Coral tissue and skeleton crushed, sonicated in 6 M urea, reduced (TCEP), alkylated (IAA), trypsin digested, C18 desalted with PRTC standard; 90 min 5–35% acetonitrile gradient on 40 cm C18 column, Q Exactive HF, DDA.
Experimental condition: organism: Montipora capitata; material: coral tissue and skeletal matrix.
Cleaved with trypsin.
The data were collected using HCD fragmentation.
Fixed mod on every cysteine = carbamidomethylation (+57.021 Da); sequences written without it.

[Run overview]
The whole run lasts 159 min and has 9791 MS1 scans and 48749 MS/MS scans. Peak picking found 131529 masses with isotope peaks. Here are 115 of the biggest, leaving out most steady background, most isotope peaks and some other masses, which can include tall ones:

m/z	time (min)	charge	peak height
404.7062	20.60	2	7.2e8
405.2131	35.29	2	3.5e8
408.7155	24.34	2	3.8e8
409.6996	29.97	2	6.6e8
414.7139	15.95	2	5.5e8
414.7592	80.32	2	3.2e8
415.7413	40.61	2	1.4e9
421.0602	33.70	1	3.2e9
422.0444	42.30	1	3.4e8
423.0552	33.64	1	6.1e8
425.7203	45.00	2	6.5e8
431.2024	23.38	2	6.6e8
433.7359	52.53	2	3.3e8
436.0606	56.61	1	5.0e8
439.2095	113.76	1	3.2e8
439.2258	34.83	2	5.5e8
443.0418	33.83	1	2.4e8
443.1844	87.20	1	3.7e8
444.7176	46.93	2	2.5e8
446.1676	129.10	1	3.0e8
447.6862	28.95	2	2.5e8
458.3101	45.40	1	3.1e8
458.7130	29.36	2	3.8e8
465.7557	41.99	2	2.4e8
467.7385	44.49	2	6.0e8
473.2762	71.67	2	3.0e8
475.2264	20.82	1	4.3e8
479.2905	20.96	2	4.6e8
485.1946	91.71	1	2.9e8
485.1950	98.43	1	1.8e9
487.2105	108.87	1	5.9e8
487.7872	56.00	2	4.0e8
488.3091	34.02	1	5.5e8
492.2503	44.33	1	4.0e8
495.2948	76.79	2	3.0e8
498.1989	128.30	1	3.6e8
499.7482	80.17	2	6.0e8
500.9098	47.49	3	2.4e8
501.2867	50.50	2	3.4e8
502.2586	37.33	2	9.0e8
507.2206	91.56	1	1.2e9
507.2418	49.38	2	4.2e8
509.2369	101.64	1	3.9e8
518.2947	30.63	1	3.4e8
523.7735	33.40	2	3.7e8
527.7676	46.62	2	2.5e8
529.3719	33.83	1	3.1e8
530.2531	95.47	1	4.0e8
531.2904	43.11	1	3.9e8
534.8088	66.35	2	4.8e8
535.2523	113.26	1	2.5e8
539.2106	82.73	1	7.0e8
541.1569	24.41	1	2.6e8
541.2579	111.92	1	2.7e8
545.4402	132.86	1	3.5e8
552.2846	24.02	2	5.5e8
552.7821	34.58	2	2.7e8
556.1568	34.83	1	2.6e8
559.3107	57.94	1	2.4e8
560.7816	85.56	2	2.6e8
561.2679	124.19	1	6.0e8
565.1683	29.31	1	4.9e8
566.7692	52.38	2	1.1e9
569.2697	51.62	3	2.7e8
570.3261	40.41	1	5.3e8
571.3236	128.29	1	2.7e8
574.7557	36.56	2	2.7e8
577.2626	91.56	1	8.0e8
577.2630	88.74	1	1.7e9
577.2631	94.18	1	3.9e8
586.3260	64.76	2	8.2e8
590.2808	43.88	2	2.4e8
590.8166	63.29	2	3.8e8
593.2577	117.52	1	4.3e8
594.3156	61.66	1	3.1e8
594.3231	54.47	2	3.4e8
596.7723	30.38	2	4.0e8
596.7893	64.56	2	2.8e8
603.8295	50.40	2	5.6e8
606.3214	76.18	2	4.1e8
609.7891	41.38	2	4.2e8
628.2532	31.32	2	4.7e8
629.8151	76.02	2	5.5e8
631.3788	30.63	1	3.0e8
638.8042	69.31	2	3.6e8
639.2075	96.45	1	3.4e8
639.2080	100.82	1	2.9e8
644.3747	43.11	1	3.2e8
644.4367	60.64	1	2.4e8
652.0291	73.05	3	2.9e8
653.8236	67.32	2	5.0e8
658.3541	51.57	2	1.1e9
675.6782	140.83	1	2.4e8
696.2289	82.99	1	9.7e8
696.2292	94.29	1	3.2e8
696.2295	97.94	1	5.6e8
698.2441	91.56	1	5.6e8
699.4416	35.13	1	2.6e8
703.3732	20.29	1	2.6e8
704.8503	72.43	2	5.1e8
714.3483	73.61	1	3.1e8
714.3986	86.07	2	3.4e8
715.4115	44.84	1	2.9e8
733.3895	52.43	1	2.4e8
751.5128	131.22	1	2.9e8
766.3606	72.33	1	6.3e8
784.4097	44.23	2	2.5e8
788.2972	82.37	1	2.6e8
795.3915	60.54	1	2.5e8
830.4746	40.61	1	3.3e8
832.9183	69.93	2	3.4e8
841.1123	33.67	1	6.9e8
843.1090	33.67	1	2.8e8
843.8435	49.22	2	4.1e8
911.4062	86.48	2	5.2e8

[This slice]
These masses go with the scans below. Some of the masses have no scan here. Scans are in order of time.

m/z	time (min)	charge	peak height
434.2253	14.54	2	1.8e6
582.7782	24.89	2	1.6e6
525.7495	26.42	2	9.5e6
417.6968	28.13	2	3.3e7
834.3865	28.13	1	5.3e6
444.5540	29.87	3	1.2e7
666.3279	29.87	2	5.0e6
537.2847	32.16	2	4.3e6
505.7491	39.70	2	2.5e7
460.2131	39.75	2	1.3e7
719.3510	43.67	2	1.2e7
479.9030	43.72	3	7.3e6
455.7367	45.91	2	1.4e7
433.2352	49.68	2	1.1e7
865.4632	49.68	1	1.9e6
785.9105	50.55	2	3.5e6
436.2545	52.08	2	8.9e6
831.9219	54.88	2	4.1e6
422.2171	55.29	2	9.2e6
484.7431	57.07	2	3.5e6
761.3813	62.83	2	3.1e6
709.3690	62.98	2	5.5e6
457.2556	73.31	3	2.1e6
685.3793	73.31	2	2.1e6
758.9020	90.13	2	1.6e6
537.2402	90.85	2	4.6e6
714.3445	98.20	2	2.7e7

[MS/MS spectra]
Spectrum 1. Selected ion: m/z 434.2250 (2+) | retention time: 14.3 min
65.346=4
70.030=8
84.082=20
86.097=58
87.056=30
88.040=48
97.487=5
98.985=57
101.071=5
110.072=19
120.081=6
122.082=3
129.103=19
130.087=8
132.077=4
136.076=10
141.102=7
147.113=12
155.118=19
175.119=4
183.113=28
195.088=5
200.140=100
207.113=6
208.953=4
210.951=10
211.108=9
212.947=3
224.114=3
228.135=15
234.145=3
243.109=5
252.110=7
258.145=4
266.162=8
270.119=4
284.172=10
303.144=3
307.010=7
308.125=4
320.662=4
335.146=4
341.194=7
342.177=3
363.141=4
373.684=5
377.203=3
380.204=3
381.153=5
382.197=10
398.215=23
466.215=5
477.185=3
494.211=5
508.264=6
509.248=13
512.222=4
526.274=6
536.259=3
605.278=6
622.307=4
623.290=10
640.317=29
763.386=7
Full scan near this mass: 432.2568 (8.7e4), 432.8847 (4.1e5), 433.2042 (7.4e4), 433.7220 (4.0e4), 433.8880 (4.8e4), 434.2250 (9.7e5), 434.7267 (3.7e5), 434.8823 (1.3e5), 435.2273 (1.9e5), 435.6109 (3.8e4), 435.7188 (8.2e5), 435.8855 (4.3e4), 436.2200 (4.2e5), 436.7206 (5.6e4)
Assignments:
y1: 147.113
y2: 284.172
y3: 341.194
y4: 398.215
y5: 526.274
y6: 640.317
y6++: 320.662
y7++: 377.203
b2: 228.135
b3: 342.177
y1-H2O: 129.103
y1-NH3: 130.087
y2-H2O: 266.162
y4-H2O: 380.204
y6-NH3: 623.290
b2-NH3: 211.108
b5-H2O: 509.248
a1: 87.056
a2: 200.140
internal GH: 195.088
internal NQ: 243.109
internal GGH: 252.110
imm. K-NH3: 84.082
imm. L/I: 86.097
imm. Q: 101.071
imm. H: 110.072
Proposed peptide: NLNQGGHK
Probability: 0.99
Could also be: none

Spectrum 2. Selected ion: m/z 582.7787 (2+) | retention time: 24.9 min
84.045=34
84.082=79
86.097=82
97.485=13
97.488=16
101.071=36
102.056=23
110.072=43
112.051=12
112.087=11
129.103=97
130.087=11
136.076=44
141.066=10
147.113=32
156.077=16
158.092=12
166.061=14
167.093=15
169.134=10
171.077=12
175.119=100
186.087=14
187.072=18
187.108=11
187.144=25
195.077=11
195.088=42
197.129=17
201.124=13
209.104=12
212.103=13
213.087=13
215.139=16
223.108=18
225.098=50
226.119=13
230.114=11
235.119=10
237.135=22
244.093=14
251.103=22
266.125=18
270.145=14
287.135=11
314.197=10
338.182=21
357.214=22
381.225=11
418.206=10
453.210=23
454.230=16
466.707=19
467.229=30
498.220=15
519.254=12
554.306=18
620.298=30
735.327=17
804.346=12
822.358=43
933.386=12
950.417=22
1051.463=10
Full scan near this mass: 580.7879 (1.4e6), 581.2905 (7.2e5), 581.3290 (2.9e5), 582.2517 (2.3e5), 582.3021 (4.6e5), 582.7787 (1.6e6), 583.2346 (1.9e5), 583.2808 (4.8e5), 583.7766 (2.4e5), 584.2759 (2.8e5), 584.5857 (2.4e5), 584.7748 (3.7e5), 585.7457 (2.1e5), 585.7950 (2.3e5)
Assignments:
y1: 175.119
y3: 418.206
y4: 519.254
y5: 620.298
y6: 735.327
y7: 822.358
y8: 950.417
y9: 1051.463
b2: 215.139
y1-NH3: 158.092
y2-NH3: 287.135
y7-H2O: 804.346
y8-NH3: 933.386
y8-H2O++: 466.707
b2-H2O: 197.129
a2: 187.144
imm. E-H2O: 84.045
imm. L/I: 86.097
imm. Q: 101.071
imm. E: 102.056
imm. R-NH3: 112.087
Proposed peptide: LTQSDTTNER
Probability: 0.99
Could also be: none

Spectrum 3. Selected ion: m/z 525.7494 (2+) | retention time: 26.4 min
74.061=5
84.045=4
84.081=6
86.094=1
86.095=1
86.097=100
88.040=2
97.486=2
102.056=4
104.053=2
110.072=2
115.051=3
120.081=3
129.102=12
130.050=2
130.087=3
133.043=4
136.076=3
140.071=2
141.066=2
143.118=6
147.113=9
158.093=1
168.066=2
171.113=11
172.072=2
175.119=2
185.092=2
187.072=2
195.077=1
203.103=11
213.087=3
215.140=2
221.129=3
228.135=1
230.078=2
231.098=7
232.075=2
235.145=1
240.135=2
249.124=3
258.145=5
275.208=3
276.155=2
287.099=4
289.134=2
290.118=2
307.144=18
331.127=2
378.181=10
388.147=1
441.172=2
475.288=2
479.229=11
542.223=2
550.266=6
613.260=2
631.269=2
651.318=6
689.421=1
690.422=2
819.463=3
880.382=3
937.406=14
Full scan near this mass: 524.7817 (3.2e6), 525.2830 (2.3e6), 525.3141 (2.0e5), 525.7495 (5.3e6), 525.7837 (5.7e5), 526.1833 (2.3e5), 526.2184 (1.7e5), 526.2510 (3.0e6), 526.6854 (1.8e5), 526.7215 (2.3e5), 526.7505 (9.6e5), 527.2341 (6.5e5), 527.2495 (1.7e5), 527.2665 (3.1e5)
Assignments:
y1: 147.113
y2: 307.144
y3: 378.181
y4: 479.229
y5: 550.266
y6: 651.318
y9: 880.382
y10: 937.406
b2: 171.113
b3: 228.135
y1-H2O: 129.102
y1-NH3: 130.087
y2-H2O: 289.134
y2-NH3: 290.118
a2: 143.118
internal GG: 115.051
internal GGG: 172.072
internal GGD: 230.078
internal AC: 232.075
internal GGGD: 287.099
internal GGDT: 331.127
imm. T: 74.061
imm. K-NH3: 84.081
imm. L/I: 86.097
imm. D: 88.040
imm. C(cam): 133.043
Proposed peptide: IGGGDTATACK
Probability: 0.99
Could also be: none

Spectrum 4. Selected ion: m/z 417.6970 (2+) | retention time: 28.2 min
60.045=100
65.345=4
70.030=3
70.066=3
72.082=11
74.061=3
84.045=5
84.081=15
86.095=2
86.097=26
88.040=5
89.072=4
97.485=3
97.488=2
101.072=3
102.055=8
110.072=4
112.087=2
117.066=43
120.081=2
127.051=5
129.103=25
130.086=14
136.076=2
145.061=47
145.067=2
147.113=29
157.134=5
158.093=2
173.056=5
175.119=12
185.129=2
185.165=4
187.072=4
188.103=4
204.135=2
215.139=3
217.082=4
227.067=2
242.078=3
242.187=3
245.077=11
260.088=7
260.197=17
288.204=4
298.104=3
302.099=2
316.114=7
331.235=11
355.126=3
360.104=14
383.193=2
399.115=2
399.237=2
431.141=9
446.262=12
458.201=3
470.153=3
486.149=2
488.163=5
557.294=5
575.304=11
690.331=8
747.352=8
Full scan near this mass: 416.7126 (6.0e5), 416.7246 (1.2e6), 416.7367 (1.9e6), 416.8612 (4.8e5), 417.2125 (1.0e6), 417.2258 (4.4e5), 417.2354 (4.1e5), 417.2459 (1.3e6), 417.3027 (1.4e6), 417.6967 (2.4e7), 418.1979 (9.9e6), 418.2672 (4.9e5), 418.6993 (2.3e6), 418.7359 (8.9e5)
Assignments:
y1: 147.113
y2: 260.197
y3: 331.235
y4: 446.262
y5: 575.304
y6: 690.331
y7: 747.352
b2: 145.061
b3: 260.088
y1-H2O: 129.103
y1-NH3: 130.086
y2-H2O: 242.187
y5-H2O: 557.294
b2-H2O: 127.051
b3-H2O: 242.078
b5-H2O: 486.149
a1: 60.045
a2: 117.066
internal AL-CO: 157.134
internal GD: 173.056
internal AL: 185.129
internal DA: 187.072
internal DE-CO: 217.082
internal DE-H2O: 227.067
internal DE: 245.077
internal EDA-H2O: 298.104
internal GDE: 302.099
internal EDA: 316.114
internal DED: 360.104
internal DEDA: 431.141
imm. E-H2O: 84.045
imm. K-NH3: 84.081
imm. L/I: 86.097
imm. D: 88.040
imm. E: 102.055
Proposed peptide: SGDEDALK
Probability: 0.99
Could also be: none

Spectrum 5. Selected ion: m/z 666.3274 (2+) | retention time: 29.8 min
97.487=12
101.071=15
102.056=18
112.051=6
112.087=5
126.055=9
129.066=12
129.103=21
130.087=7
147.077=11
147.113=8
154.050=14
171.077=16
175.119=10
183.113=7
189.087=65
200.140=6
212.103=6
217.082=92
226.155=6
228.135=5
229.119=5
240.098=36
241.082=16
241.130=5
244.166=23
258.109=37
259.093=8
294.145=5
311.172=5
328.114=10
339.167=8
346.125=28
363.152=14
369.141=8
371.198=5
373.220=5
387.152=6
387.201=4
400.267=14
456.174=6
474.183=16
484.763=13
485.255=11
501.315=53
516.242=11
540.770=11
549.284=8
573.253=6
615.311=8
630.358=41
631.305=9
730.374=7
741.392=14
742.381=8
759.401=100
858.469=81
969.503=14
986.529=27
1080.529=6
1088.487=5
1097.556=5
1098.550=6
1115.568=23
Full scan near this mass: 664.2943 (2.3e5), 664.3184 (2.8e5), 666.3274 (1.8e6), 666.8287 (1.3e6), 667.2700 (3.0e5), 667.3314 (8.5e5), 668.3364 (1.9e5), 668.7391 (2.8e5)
Assignments:
y1: 147.113
y2: 244.166
y3: 400.267
y4: 501.315
y5: 630.358
y6: 759.401
y7: 858.469
y8: 986.529
y9: 1115.568
b2: 217.082
b3: 346.125
b4: 474.183
b5: 573.253
b9: 1088.487
y1-H2O: 129.103
y1-NH3: 130.087
y2-H2O: 226.155
y6-H2O: 741.392
y6-NH3: 742.381
y6-H2O++: 371.198
y8-NH3: 969.503
y8-H2O++: 484.763
y8-NH3++: 485.255
y9-H2O: 1097.556
y9-NH3: 1098.550
y9-H2O++: 549.284
b3-H2O: 328.114
b4-H2O: 456.174
a2: 189.087
internal QV-CO: 200.140
internal QV: 228.135
internal VE: 229.119
internal EQ-H2O: 240.098
internal EE-H2O: 241.082
internal EQ: 258.109
internal EE: 259.093
internal EEQ-H2O: 369.141
internal EEQ: 387.152
internal ETR: 387.201
internal EETR: 516.242
imm. Q: 101.071
imm. E: 102.056
imm. R-NH3: 112.087
Proposed peptide: SEEQVEETRPK
Probability: 0.99
Could also be: none

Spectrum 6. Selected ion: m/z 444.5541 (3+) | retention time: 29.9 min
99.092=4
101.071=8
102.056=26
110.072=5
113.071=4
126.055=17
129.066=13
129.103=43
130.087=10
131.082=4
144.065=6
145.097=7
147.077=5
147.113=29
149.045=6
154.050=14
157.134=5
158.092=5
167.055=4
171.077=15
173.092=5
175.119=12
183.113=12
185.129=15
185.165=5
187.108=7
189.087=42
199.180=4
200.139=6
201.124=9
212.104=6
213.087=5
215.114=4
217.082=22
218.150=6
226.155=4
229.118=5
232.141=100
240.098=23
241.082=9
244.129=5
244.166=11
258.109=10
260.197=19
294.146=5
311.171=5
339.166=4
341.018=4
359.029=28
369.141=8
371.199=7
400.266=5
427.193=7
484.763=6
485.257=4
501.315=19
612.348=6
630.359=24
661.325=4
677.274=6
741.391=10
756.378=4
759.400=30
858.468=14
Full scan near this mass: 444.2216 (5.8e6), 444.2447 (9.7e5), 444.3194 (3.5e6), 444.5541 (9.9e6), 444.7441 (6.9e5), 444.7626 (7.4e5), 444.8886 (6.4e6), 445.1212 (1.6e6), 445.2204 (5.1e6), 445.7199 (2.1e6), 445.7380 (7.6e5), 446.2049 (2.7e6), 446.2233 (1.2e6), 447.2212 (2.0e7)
The same neutral mass as scan 5, in a different charge state and at about the same time. Shared peaks include scan 5's b2, y1, y2, y3, y4, y5, y6 and y7.
Assignments:
y1: 147.113
y2: 244.166
y3: 400.266
y4: 501.315
y5: 630.359
y6: 759.400
y7: 858.468
b2: 217.082
y1-H2O: 129.103
y1-NH3: 130.087
y2-H2O: 226.155
y5-H2O: 612.348
y6-H2O: 741.391
y6-H2O++: 371.199
y8-H2O++: 484.763
y8-NH3++: 485.257
a2: 189.087
imm. Q: 101.071
imm. E: 102.056
Proposed peptide: SEEQVEETRPK
Probability: 0.99
Could also be: none

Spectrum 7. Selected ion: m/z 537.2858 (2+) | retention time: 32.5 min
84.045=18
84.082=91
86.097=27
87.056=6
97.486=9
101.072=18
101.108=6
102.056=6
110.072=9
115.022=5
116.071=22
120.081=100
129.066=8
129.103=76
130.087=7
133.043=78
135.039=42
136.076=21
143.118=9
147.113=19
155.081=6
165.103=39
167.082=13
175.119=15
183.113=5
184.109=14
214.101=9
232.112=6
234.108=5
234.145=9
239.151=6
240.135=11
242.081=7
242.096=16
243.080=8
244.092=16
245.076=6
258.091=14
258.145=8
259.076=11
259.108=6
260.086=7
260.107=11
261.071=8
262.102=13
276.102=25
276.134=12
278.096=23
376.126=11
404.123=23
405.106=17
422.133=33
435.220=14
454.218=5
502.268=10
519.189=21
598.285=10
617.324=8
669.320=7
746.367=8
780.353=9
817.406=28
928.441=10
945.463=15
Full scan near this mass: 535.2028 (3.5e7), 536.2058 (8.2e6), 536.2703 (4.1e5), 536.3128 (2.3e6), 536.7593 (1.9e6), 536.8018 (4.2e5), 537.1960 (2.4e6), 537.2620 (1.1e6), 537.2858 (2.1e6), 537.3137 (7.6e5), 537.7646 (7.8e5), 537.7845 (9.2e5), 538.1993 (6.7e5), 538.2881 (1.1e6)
Assignments:
y1: 175.119
y5: 617.324
y6: 746.367
y7: 817.406
y8: 945.463
y8-NH3: 928.441
b2-H2O: 239.151
b2-NH3: 240.135
a1: 101.108
imm. E-H2O: 84.045
imm. K-NH3: 84.082
imm. L/I: 86.097
imm. Q: 101.072
imm. E: 102.056
Proposed peptide: KQAEEEIAR
Probability: 0.90
Could also be: none

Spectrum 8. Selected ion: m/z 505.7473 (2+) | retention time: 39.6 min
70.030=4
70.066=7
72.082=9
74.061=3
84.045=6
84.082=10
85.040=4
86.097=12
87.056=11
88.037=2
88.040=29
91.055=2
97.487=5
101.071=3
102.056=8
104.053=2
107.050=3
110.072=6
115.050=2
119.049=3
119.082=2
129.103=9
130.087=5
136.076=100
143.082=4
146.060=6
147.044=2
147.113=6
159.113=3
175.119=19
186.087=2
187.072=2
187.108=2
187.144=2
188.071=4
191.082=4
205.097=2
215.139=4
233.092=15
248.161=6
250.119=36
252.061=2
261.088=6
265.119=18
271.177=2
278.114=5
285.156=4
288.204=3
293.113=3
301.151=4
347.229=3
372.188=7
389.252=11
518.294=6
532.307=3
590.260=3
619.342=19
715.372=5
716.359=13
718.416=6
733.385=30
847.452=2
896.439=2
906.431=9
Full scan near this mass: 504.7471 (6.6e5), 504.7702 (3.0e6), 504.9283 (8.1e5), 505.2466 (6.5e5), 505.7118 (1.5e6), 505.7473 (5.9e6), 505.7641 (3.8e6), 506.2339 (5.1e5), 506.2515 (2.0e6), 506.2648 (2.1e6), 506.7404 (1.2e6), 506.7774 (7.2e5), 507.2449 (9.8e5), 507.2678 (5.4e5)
Assignments:
y1: 175.119
y2: 288.204
y3: 389.252
y4: 518.294
y5: 619.342
y6: 733.385
b2: 278.114
y2-NH3: 271.177
y6-H2O: 715.372
y6-NH3: 716.359
b2-NH3: 261.088
a1: 87.056
a2: 250.119
internal TI-CO: 187.144
internal TI: 215.139
imm. T: 74.061
imm. E-H2O: 84.045
imm. L/I: 86.097
imm. E: 102.056
imm. Y: 136.076
Proposed peptide: NYNTETIR
Probability: 0.90
Could also be: none

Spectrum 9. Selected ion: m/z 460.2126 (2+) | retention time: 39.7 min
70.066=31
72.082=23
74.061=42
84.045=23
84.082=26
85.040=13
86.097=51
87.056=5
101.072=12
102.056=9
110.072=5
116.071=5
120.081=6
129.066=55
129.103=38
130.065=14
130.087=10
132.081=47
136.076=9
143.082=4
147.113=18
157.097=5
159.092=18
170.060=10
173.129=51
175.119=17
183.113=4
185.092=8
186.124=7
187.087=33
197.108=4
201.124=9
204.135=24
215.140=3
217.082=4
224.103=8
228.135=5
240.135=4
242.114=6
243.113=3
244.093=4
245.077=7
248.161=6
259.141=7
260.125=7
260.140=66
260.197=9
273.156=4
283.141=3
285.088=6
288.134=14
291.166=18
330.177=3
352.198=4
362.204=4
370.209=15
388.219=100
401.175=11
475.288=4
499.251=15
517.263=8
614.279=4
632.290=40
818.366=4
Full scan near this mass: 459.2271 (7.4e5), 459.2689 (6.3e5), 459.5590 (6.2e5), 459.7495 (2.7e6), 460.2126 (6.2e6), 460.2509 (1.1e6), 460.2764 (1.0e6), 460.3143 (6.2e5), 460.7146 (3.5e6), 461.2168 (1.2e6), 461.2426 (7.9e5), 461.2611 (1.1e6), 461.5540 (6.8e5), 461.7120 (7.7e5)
Assignments:
y1: 147.113
y2: 204.135
y3: 291.166
y4: 388.219
y5: 517.263
y6: 632.290
y7: 818.366
b2: 288.134
y1-H2O: 129.103
y1-NH3: 130.087
y2-H2O: 186.124
y3-H2O: 273.156
y4-H2O: 370.209
y5-H2O: 499.251
y6-H2O: 614.279
y7-NH3++: 401.175
a1: 74.061
a2: 260.140
internal PS-CO: 157.097
internal PS: 185.092
internal DE-CO: 217.082
internal PSG-H2O: 224.103
internal PSG: 242.114
internal DE: 245.077
imm. P: 70.066
imm. E-H2O: 84.045
imm. K-NH3: 84.082
imm. E: 102.056
imm. W: 159.092
Proposed peptide: TWDEPSGK
Probability: 0.99
Could also be: none

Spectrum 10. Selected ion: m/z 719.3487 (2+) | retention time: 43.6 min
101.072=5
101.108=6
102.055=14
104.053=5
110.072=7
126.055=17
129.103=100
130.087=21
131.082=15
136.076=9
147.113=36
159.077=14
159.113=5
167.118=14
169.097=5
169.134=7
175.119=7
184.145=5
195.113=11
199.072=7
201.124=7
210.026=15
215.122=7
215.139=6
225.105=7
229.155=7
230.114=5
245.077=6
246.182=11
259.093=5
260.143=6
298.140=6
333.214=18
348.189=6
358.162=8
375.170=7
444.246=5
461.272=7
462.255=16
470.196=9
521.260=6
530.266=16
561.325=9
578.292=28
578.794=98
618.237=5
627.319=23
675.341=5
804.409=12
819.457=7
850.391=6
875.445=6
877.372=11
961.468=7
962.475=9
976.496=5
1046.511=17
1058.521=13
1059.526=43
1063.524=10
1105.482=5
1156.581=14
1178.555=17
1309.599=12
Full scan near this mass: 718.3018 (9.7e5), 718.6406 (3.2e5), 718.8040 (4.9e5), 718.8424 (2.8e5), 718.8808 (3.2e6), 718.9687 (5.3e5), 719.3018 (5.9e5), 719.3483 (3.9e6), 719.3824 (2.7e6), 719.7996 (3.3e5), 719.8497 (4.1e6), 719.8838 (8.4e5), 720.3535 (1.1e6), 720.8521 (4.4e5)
Assignments:
y1: 147.113
y2: 246.182
y3: 333.214
y4: 462.255
y5: 561.325
y7: 804.409
y8: 875.445
y9: 976.496
y10: 1063.524
y11: 1178.555
y12: 1309.599
b2: 260.143
b3: 375.170
b8: 877.372
b10: 1105.482
y1-H2O: 129.103
y1-NH3: 130.087
y2-NH3: 229.155
y4-H2O: 444.246
y10-NH3: 1046.511
a1: 101.108
internal EVE: 358.162
imm. E: 102.055
imm. M: 104.053
Proposed peptide: KMDSTANEVESVK
Probability: 0.99
Could also be: none

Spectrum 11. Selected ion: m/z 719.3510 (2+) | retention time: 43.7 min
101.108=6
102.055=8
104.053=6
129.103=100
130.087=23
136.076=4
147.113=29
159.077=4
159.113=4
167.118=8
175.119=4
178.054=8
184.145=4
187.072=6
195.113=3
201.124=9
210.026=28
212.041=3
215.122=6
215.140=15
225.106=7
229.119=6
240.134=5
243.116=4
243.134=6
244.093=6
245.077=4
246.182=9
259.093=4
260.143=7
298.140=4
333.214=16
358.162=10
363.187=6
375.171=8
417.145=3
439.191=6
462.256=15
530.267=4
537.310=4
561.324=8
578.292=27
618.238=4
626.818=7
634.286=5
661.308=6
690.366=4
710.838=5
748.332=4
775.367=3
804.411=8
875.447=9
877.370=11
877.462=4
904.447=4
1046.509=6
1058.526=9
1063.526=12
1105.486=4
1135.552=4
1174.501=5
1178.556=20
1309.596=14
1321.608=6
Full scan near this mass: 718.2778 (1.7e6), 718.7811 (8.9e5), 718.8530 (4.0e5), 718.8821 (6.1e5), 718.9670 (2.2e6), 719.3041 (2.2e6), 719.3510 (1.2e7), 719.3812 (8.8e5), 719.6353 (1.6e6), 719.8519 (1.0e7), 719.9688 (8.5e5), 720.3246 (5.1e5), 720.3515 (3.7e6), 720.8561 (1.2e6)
Same precursor as scan 10 and at about the same time. The peaks in common include that scan's y3, y4, y5, y7, y8, y10, y11 and y12.
Assignments:
y1: 147.113
y2: 246.182
y3: 333.214
y4: 462.256
y5: 561.324
y6: 690.366
y7: 804.411
y8: 875.447
y10: 1063.526
y11: 1178.556
y12: 1309.596
b2: 260.143
b3: 375.171
b6: 634.286
b7: 748.332
b8: 877.370
b8++: 439.191
b10: 1105.486
y1-H2O: 129.103
y1-NH3: 130.087
y10-NH3: 1046.509
b2-NH3: 243.116
b11-H2O: 1174.501
a1: 101.108
parent-NH3++: 710.838
internal EV-CO: 201.124
internal EV: 229.119
internal NE: 244.093
internal EVE: 358.162
imm. E: 102.055
imm. M: 104.053
Proposed peptide: KMDSTANEVESVK
Probability: 0.99
Could also be: none

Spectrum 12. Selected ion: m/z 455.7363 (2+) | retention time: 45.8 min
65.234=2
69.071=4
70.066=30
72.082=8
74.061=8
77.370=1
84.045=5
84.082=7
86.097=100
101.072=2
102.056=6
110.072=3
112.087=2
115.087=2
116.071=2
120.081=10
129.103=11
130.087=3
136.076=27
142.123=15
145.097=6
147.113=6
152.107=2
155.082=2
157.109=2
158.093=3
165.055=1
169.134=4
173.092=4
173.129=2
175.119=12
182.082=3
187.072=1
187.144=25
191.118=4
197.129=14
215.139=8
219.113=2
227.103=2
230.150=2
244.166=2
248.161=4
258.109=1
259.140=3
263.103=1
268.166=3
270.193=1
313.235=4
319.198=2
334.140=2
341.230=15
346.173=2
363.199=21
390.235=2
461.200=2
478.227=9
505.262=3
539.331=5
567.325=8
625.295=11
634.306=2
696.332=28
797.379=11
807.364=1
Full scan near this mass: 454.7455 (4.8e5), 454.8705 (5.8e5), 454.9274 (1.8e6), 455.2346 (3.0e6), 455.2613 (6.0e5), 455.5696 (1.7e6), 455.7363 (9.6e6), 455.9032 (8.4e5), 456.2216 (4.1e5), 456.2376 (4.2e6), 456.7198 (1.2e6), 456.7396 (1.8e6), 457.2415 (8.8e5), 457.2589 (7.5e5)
Assignments:
y1: 175.119
y3: 363.199
y4: 478.227
y5: 625.295
y6: 696.332
y7: 797.379
b2: 215.139
y1-H2O: 157.109
y1-NH3: 158.093
y2-NH3: 259.140
y3-NH3: 346.173
y4-NH3: 461.200
b2-H2O: 197.129
b3-H2O: 268.166
a2: 187.144
internal TA-CO: 145.097
internal TA-H2O: 155.082
internal TA: 173.092
internal AF-CO: 191.118
internal AF: 219.113
internal FD: 263.103
internal AFD: 334.140
imm. T: 74.061
imm. L/I: 86.097
imm. R-NH3: 112.087
imm. F: 120.081
Proposed peptide: ITAFDSTR
Probability: 0.99
Could also be: none

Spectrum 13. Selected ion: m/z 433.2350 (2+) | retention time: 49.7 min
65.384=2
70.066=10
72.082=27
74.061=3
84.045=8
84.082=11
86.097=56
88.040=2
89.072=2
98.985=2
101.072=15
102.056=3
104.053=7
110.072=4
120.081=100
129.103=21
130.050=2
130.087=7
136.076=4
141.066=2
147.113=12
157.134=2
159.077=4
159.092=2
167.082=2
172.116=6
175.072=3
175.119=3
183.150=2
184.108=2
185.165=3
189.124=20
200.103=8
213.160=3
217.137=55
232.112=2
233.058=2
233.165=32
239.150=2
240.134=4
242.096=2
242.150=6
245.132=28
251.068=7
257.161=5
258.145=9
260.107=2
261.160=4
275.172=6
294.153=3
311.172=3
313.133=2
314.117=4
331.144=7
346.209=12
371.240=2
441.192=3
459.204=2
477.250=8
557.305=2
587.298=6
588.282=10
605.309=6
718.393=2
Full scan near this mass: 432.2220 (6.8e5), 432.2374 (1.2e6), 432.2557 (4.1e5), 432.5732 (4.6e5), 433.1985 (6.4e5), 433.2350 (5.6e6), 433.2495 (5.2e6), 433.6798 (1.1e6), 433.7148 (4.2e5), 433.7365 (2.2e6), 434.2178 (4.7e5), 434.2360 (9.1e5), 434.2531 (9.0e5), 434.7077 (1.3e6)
Assignments:
y1: 147.113
y2: 275.172
y3: 346.209
y4: 477.250
y5: 605.309
y6: 718.393
b2: 261.160
y1-H2O: 129.103
y1-NH3: 130.087
y2-H2O: 257.161
y2-NH3: 258.145
y5-NH3: 588.282
a2: 233.165
internal AQ: 200.103
internal QM-CO: 232.112
internal LQ: 242.150
internal QM: 260.107
internal QMA: 331.144
internal QMAQ: 459.204
imm. Q-NH3: 84.045
imm. K-NH3: 84.082
imm. L/I: 86.097
imm. Q: 101.072
imm. M: 104.053
imm. F: 120.081
Proposed peptide: FLQMAQK
Probability: 0.99
Could also be: none

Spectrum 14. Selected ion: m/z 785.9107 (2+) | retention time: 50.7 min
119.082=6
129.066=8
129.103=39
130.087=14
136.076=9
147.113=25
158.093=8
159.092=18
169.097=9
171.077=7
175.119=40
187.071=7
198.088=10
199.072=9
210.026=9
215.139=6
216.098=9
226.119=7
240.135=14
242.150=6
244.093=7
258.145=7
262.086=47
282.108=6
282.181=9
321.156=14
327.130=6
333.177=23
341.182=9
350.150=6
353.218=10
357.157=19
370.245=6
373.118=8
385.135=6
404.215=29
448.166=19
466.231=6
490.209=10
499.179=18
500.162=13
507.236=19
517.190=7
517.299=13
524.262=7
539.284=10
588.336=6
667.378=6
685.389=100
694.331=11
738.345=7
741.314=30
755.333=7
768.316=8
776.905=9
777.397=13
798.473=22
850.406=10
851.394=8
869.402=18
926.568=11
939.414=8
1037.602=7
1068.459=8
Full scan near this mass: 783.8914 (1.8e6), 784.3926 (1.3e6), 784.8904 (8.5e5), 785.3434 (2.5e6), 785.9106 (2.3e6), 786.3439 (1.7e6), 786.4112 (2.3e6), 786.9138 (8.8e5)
Assignments:
y1: 147.113
y3: 333.177
y4: 404.215
y5: 517.299
y6: 588.336
y7: 685.389
y8: 798.473
y9: 926.568
b2: 216.098
b5: 517.190
y1-H2O: 129.103
y1-NH3: 130.087
y2-H2O: 258.145
y7-H2O: 667.378
y10-NH3: 1037.602
b2-H2O: 198.088
b2-NH3: 199.072
b3-H2O: 327.130
b4-NH3: 385.135
b5-H2O: 499.179
b5-NH3: 500.162
b7-H2O: 755.333
b8-NH3: 869.402
parent-H2O++: 776.905
parent-NH3++: 777.397
internal AG: 129.066
internal PA: 169.097
internal EG: 187.071
internal LAG: 242.150
internal DQ: 244.093
internal IPA: 282.181
internal PALA: 353.218
internal QKI: 370.245
internal PALAGE: 539.284
Proposed peptide: QSEGDQKIPALAGEK
Probability: 0.99
Could also be: none

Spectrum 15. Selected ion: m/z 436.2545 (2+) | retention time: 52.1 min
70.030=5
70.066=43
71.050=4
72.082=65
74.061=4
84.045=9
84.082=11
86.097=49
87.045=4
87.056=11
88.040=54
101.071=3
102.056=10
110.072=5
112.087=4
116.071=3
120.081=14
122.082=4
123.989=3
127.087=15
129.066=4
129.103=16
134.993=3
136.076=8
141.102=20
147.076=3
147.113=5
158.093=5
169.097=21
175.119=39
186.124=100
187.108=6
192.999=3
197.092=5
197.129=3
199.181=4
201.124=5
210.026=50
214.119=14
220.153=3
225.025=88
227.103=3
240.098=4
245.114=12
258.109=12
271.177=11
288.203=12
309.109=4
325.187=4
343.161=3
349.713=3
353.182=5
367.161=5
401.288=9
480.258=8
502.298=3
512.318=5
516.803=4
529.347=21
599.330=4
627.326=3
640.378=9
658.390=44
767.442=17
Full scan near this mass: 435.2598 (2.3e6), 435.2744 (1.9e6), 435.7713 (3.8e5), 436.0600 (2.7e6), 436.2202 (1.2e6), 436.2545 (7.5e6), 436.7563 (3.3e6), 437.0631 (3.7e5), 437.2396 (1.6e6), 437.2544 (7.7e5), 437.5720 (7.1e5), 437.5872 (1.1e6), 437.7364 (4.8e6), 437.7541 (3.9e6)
Assignments:
y1: 175.119
y2: 288.203
y3: 401.288
y4: 529.347
y5: 658.390
b2: 214.119
b3: 343.161
y1-NH3: 158.093
y2-NH3: 271.177
y4-NH3: 512.318
y5-H2O: 640.378
b2-NH3: 197.092
a1: 87.056
a2: 186.124
internal EQ-H2O: 240.098
internal EQ: 258.109
imm. V: 72.082
imm. E-H2O: 84.045
imm. L/I: 86.097
imm. Q: 101.071
imm. E: 102.056
imm. R-NH3: 112.087
Proposed peptide: NVEQLIR
Probability: 0.95
Could also be: none

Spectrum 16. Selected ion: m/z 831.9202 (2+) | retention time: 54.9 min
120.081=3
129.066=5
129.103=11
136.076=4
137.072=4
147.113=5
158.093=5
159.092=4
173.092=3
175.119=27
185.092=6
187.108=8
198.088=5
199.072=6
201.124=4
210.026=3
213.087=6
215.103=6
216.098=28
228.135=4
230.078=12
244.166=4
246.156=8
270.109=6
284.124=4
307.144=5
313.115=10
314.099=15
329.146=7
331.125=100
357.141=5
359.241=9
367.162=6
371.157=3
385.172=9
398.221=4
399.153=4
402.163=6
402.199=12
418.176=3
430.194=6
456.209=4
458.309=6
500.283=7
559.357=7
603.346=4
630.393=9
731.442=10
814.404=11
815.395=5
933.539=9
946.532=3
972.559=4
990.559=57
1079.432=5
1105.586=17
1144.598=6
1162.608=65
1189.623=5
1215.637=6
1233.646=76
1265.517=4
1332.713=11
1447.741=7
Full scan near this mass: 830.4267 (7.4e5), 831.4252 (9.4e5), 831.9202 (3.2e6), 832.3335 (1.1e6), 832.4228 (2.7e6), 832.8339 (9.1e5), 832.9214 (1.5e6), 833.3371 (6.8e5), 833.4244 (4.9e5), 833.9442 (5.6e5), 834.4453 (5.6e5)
Assignments:
y1: 175.119
y2: 246.156
y3: 359.241
y4: 458.309
y5: 559.357
y6: 630.393
y7: 731.442
y9: 933.539
y10: 990.559
y11: 1105.586
y12: 1162.608
y13: 1233.646
y14: 1332.713
y15: 1447.741
b2: 216.098
b3: 331.125
b4: 430.194
y1-NH3: 158.093
y12-H2O: 1144.598
y13-H2O: 1215.637
b2-H2O: 198.088
b2-NH3: 199.072
b3-H2O: 313.115
b3-NH3: 314.099
a4: 402.199
internal AG: 129.066
internal TA: 173.092
internal DV-CO: 187.108
internal TV: 201.124
internal DV: 215.103
internal VAG: 228.135
internal ND: 230.078
internal NDV: 329.146
Proposed peptide: TNDVAGDGTTTATVLAR
Probability: 0.99
Could also be: none

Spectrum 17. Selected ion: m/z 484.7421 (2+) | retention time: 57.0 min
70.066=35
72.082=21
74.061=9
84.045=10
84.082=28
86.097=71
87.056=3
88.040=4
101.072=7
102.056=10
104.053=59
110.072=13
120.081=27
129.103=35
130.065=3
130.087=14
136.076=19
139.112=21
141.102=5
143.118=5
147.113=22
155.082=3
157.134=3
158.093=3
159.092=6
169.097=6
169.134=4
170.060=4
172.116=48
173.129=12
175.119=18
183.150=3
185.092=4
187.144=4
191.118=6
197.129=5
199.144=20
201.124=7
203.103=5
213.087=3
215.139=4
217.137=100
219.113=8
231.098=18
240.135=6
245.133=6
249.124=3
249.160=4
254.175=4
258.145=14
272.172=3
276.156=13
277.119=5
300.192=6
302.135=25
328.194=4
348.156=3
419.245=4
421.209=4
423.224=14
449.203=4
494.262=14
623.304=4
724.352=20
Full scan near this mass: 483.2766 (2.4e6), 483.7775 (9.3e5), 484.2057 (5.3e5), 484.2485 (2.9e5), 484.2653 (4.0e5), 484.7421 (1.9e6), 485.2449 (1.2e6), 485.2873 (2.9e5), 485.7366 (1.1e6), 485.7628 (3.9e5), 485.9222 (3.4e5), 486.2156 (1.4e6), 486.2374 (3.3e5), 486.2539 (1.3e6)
Assignments:
y1: 147.113
y2: 276.156
y3: 423.224
y4: 494.262
y5: 623.304
y6: 724.352
b2: 245.133
y1-H2O: 129.103
y1-NH3: 130.087
y2-H2O: 258.145
a2: 217.137
internal IT-CO: 187.144
internal AF-CO: 191.118
internal IT-H2O: 197.129
internal TE-CO: 203.103
internal TE-H2O: 213.087
internal IT: 215.139
internal AF: 219.113
internal TE: 231.098
internal FE-CO: 249.124
internal FE: 277.119
internal TEA: 302.135
internal EAF: 348.156
internal TEAF: 449.203
imm. T: 74.061
imm. E-H2O: 84.045
imm. K-NH3: 84.082
imm. L/I: 86.097
imm. E: 102.056
imm. M: 104.053
imm. F: 120.081
Proposed peptide: MITEAFEK
Probability: 0.99
Could also be: none

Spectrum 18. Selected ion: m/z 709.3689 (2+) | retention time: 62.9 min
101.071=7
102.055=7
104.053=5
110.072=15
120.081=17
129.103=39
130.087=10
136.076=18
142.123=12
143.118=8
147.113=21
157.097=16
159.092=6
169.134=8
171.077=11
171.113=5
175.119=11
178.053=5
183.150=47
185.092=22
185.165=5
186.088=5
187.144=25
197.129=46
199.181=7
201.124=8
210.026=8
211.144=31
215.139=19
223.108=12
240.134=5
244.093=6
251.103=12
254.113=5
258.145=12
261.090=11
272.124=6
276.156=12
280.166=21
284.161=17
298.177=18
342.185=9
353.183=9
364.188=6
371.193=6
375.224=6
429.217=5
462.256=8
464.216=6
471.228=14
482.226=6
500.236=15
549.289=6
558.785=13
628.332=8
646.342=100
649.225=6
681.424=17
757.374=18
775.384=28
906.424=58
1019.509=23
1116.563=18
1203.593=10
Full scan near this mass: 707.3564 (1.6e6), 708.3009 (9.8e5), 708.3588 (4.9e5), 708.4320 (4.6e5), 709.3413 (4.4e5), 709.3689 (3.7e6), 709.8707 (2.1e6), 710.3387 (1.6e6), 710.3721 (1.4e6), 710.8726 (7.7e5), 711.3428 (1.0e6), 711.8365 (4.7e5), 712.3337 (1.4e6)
Assignments:
y1: 147.113
y2: 276.156
y3: 375.224
y4: 462.256
y6: 646.342
y7: 775.384
y8: 906.424
y9: 1019.509
y10: 1116.563
y10++: 558.785
y11: 1203.593
b2: 215.139
y1-H2O: 129.103
y1-NH3: 130.087
y2-H2O: 258.145
y6-H2O: 628.332
y7-H2O: 757.374
b2-H2O: 197.129
b3-H2O: 284.161
a2: 187.144
internal SP-CO: 157.097
internal PL-CO: 183.150
internal SP: 185.092
internal PL: 211.144
internal P[Oxidation]AS-H2O: 254.113
internal ME: 261.090
internal P[Oxidation]AS: 272.124
internal SPL-H2O: 280.166
internal SPL: 298.177
internal PLM: 342.185
internal P[Oxidation]ASV: 371.193
internal SPLM: 429.217
internal PLME: 471.228
internal P[Oxidation]ASVE: 500.236
imm. E: 102.055
imm. M: 104.053
Proposed peptide: ITSPLMEP[Oxidation]ASVEK
Probability: 0.99
Could also be: none

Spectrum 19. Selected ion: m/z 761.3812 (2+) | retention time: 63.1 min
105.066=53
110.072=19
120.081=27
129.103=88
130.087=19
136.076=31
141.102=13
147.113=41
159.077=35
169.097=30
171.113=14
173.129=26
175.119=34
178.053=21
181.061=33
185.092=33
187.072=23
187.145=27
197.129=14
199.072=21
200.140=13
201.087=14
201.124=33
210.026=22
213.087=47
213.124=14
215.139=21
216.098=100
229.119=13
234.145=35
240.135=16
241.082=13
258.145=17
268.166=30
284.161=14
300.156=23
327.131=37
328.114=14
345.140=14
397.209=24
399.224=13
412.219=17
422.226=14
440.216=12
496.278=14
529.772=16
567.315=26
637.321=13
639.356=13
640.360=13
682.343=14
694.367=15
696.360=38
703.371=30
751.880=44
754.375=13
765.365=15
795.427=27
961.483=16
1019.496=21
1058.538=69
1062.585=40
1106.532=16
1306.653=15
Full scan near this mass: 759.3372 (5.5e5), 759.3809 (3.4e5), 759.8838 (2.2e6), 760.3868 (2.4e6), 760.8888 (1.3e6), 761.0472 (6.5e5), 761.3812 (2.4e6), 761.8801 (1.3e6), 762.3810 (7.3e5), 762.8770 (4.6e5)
Assignments: none
Proposed peptide: unknown

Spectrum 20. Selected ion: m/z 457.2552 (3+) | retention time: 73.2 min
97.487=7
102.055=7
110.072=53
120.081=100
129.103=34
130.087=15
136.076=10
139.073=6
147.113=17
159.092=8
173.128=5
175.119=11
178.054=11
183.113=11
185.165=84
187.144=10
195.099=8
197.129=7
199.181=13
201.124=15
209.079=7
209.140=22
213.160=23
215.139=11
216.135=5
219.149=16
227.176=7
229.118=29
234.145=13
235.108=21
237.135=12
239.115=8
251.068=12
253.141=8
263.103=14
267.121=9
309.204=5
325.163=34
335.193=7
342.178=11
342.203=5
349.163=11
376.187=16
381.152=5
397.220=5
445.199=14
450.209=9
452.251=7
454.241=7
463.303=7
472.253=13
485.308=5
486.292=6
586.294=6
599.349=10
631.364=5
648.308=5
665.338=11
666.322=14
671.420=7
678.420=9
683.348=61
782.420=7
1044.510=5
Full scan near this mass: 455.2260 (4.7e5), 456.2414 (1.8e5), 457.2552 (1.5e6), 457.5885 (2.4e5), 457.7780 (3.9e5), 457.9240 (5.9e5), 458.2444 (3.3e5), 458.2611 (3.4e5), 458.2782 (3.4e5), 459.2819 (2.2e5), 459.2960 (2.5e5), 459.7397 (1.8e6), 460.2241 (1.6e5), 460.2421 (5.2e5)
Assignments:
y1: 147.113
y2: 234.145
y3: 335.193
y4: 472.253
y5: 586.294
y6: 683.348
y6++: 342.178
y7: 782.420
y9: 1044.510
b2: 213.160
y1-H2O: 129.103
y1-NH3: 130.087
y2-H2O: 216.135
y4-H2O: 454.241
y6-H2O: 665.338
y6-NH3: 666.322
a2: 185.165
internal VP: 197.129
internal IL-CO: 199.181
internal LD-CO: 201.124
internal IL: 227.176
internal LD: 229.118
internal DF-CO: 235.108
internal HT: 239.115
internal DF: 263.103
internal ILD: 342.203
internal PNH: 349.163
internal LDF: 376.187
internal PNHT: 450.209
imm. H: 110.072
imm. F: 120.081
Proposed peptide: VILDFVPNHTSK
Probability: 0.99
Could also be: none

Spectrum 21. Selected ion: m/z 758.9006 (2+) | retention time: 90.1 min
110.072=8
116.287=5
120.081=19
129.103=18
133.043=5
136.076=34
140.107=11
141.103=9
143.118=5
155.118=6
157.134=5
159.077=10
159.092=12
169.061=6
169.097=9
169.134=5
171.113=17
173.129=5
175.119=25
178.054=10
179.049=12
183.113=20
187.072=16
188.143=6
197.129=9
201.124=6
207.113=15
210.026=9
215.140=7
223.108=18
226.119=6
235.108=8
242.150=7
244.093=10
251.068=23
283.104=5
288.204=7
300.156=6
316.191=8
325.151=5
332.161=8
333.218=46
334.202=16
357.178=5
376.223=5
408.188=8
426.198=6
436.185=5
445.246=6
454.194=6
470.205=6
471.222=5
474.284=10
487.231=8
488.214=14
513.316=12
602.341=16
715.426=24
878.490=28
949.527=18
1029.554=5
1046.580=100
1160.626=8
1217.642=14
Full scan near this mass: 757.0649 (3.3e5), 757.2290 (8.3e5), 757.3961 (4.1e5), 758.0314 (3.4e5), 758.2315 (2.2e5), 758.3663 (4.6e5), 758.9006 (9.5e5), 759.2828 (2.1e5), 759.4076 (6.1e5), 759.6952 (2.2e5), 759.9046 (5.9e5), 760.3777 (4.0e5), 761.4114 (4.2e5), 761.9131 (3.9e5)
Assignments:
y1: 175.119
y2: 288.204
y3: 474.284
y4: 602.341
y5: 715.426
y6: 878.490
y7: 949.527
y8: 1046.580
y9: 1160.626
y10: 1217.642
b2: 171.113
b3: 300.156
b4: 357.178
b5: 471.222
y8-NH3: 1029.554
b5-NH3: 454.194
a2: 143.118
internal PA-CO: 141.103
internal GE-CO: 159.077
internal GE-H2O: 169.061
internal PA: 169.097
internal GE: 187.072
internal AY-CO: 207.113
internal AY: 235.108
internal LQ: 242.150
internal GEG: 244.093
internal PAY: 332.161
internal PAYL: 445.246
imm. Y: 136.076
imm. W: 159.092
Proposed peptide: LGEGNPAYLQWIR
Probability: 0.99
Could also be: none

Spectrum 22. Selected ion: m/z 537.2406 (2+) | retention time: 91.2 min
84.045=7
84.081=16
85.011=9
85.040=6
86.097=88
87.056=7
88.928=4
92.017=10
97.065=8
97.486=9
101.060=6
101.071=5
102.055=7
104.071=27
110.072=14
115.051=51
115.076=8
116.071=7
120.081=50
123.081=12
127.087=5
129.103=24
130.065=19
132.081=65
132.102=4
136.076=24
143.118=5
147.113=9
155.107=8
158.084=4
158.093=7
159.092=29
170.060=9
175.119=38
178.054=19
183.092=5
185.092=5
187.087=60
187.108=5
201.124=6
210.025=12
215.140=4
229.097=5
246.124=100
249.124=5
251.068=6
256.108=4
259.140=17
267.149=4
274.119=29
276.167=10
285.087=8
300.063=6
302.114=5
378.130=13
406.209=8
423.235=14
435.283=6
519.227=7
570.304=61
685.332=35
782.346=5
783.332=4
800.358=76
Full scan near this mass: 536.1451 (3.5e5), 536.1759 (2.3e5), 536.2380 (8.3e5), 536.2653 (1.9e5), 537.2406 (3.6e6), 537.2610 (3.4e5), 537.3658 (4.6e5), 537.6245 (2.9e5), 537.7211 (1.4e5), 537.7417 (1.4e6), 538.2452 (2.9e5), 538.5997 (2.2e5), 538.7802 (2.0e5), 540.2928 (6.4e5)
Assignments:
y1: 175.119
y2: 276.167
y3: 423.235
y4: 570.304
y5: 685.332
y6: 800.358
b2: 274.119
y1-NH3: 158.093
y2-NH3: 259.140
y3-NH3: 406.209
y6-H2O: 782.346
y6-NH3: 783.332
b2-H2O: 256.108
a2: 246.124
internal FT: 249.124
internal WD: 302.114
internal DDF: 378.130
imm. F: 120.081
imm. W: 159.092
Proposed peptide: SWDDFFTR
Probability: 0.99
Could also be: none

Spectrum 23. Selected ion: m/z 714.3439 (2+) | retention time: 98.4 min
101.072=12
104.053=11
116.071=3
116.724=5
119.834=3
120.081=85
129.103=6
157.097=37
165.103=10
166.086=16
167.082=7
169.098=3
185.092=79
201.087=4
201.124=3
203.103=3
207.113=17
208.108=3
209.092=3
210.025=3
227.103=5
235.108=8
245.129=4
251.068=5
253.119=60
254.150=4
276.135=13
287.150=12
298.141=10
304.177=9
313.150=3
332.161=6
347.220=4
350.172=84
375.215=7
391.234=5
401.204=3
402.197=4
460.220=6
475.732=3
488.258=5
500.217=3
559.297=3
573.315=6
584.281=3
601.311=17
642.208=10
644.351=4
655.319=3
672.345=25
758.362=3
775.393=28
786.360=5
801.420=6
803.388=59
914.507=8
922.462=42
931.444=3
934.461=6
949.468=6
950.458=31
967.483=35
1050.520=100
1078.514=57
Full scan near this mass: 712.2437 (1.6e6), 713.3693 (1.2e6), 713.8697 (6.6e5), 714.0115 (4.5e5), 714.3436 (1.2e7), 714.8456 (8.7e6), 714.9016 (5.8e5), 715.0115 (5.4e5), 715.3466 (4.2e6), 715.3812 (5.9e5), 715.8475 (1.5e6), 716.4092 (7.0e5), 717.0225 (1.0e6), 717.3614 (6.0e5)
Assignments:
y1: 166.086
y2: 253.119
y3: 350.172
b2: 304.177
b3: 375.215
b5: 601.311
b6: 672.345
b7: 803.388
b7++: 402.197
b8: 950.458
b8++: 475.732
b9: 1078.514
y2-H2O: 235.108
y3-H2O: 332.161
y4-H2O: 460.220
b2-NH3: 287.150
b5-NH3: 584.281
b6-NH3: 655.319
b7-NH3: 786.360
a3: 347.220
a5: 573.315
a6: 644.351
a7: 775.393
a8: 922.462
a9: 1050.520
internal PS-CO: 157.097
internal PS-H2O: 167.082
internal AP: 169.098
internal PS: 185.092
internal EA: 201.087
internal PE-H2O: 209.092
internal PE: 227.103
internal FQ: 276.135
internal APE: 298.141
internal QPS: 313.150
imm. Q: 101.072
imm. M: 104.053
imm. F: 120.081
Proposed peptide: FRAPEAMFQPSF
Probability: 0.99
Could also be: none

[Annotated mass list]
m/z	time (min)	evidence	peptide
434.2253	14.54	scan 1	NLNQGGHK
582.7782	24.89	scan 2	LTQSDTTNER
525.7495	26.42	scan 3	IGGGDTATACK
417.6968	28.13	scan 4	SGDEDALK
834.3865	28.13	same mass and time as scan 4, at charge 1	SGDEDALK
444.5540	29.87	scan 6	SEEQVEETRPK
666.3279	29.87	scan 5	SEEQVEETRPK
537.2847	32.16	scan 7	KQAEEEIAR
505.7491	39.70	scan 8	NYNTETIR
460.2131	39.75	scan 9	TWDEPSGK
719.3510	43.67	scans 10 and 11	KMDSTANEVESVK
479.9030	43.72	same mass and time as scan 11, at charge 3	KMDSTANEVESVK
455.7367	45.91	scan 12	ITAFDSTR
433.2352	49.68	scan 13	FLQMAQK
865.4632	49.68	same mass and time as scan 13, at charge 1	FLQMAQK
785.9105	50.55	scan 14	QSEGDQKIPALAGEK
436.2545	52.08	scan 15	NVEQLIR
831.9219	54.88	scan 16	TNDVAGDGTTTATVLAR
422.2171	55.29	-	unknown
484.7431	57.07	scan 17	MITEAFEK
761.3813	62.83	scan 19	unknown
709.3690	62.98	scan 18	ITSPLMEP[Oxidation]ASVEK
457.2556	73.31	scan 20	VILDFVPNHTSK
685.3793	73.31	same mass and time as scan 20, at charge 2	VILDFVPNHTSK
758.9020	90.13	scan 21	LGEGNPAYLQWIR
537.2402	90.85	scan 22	SWDDFFTR
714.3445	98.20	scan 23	FRAPEAMFQPSF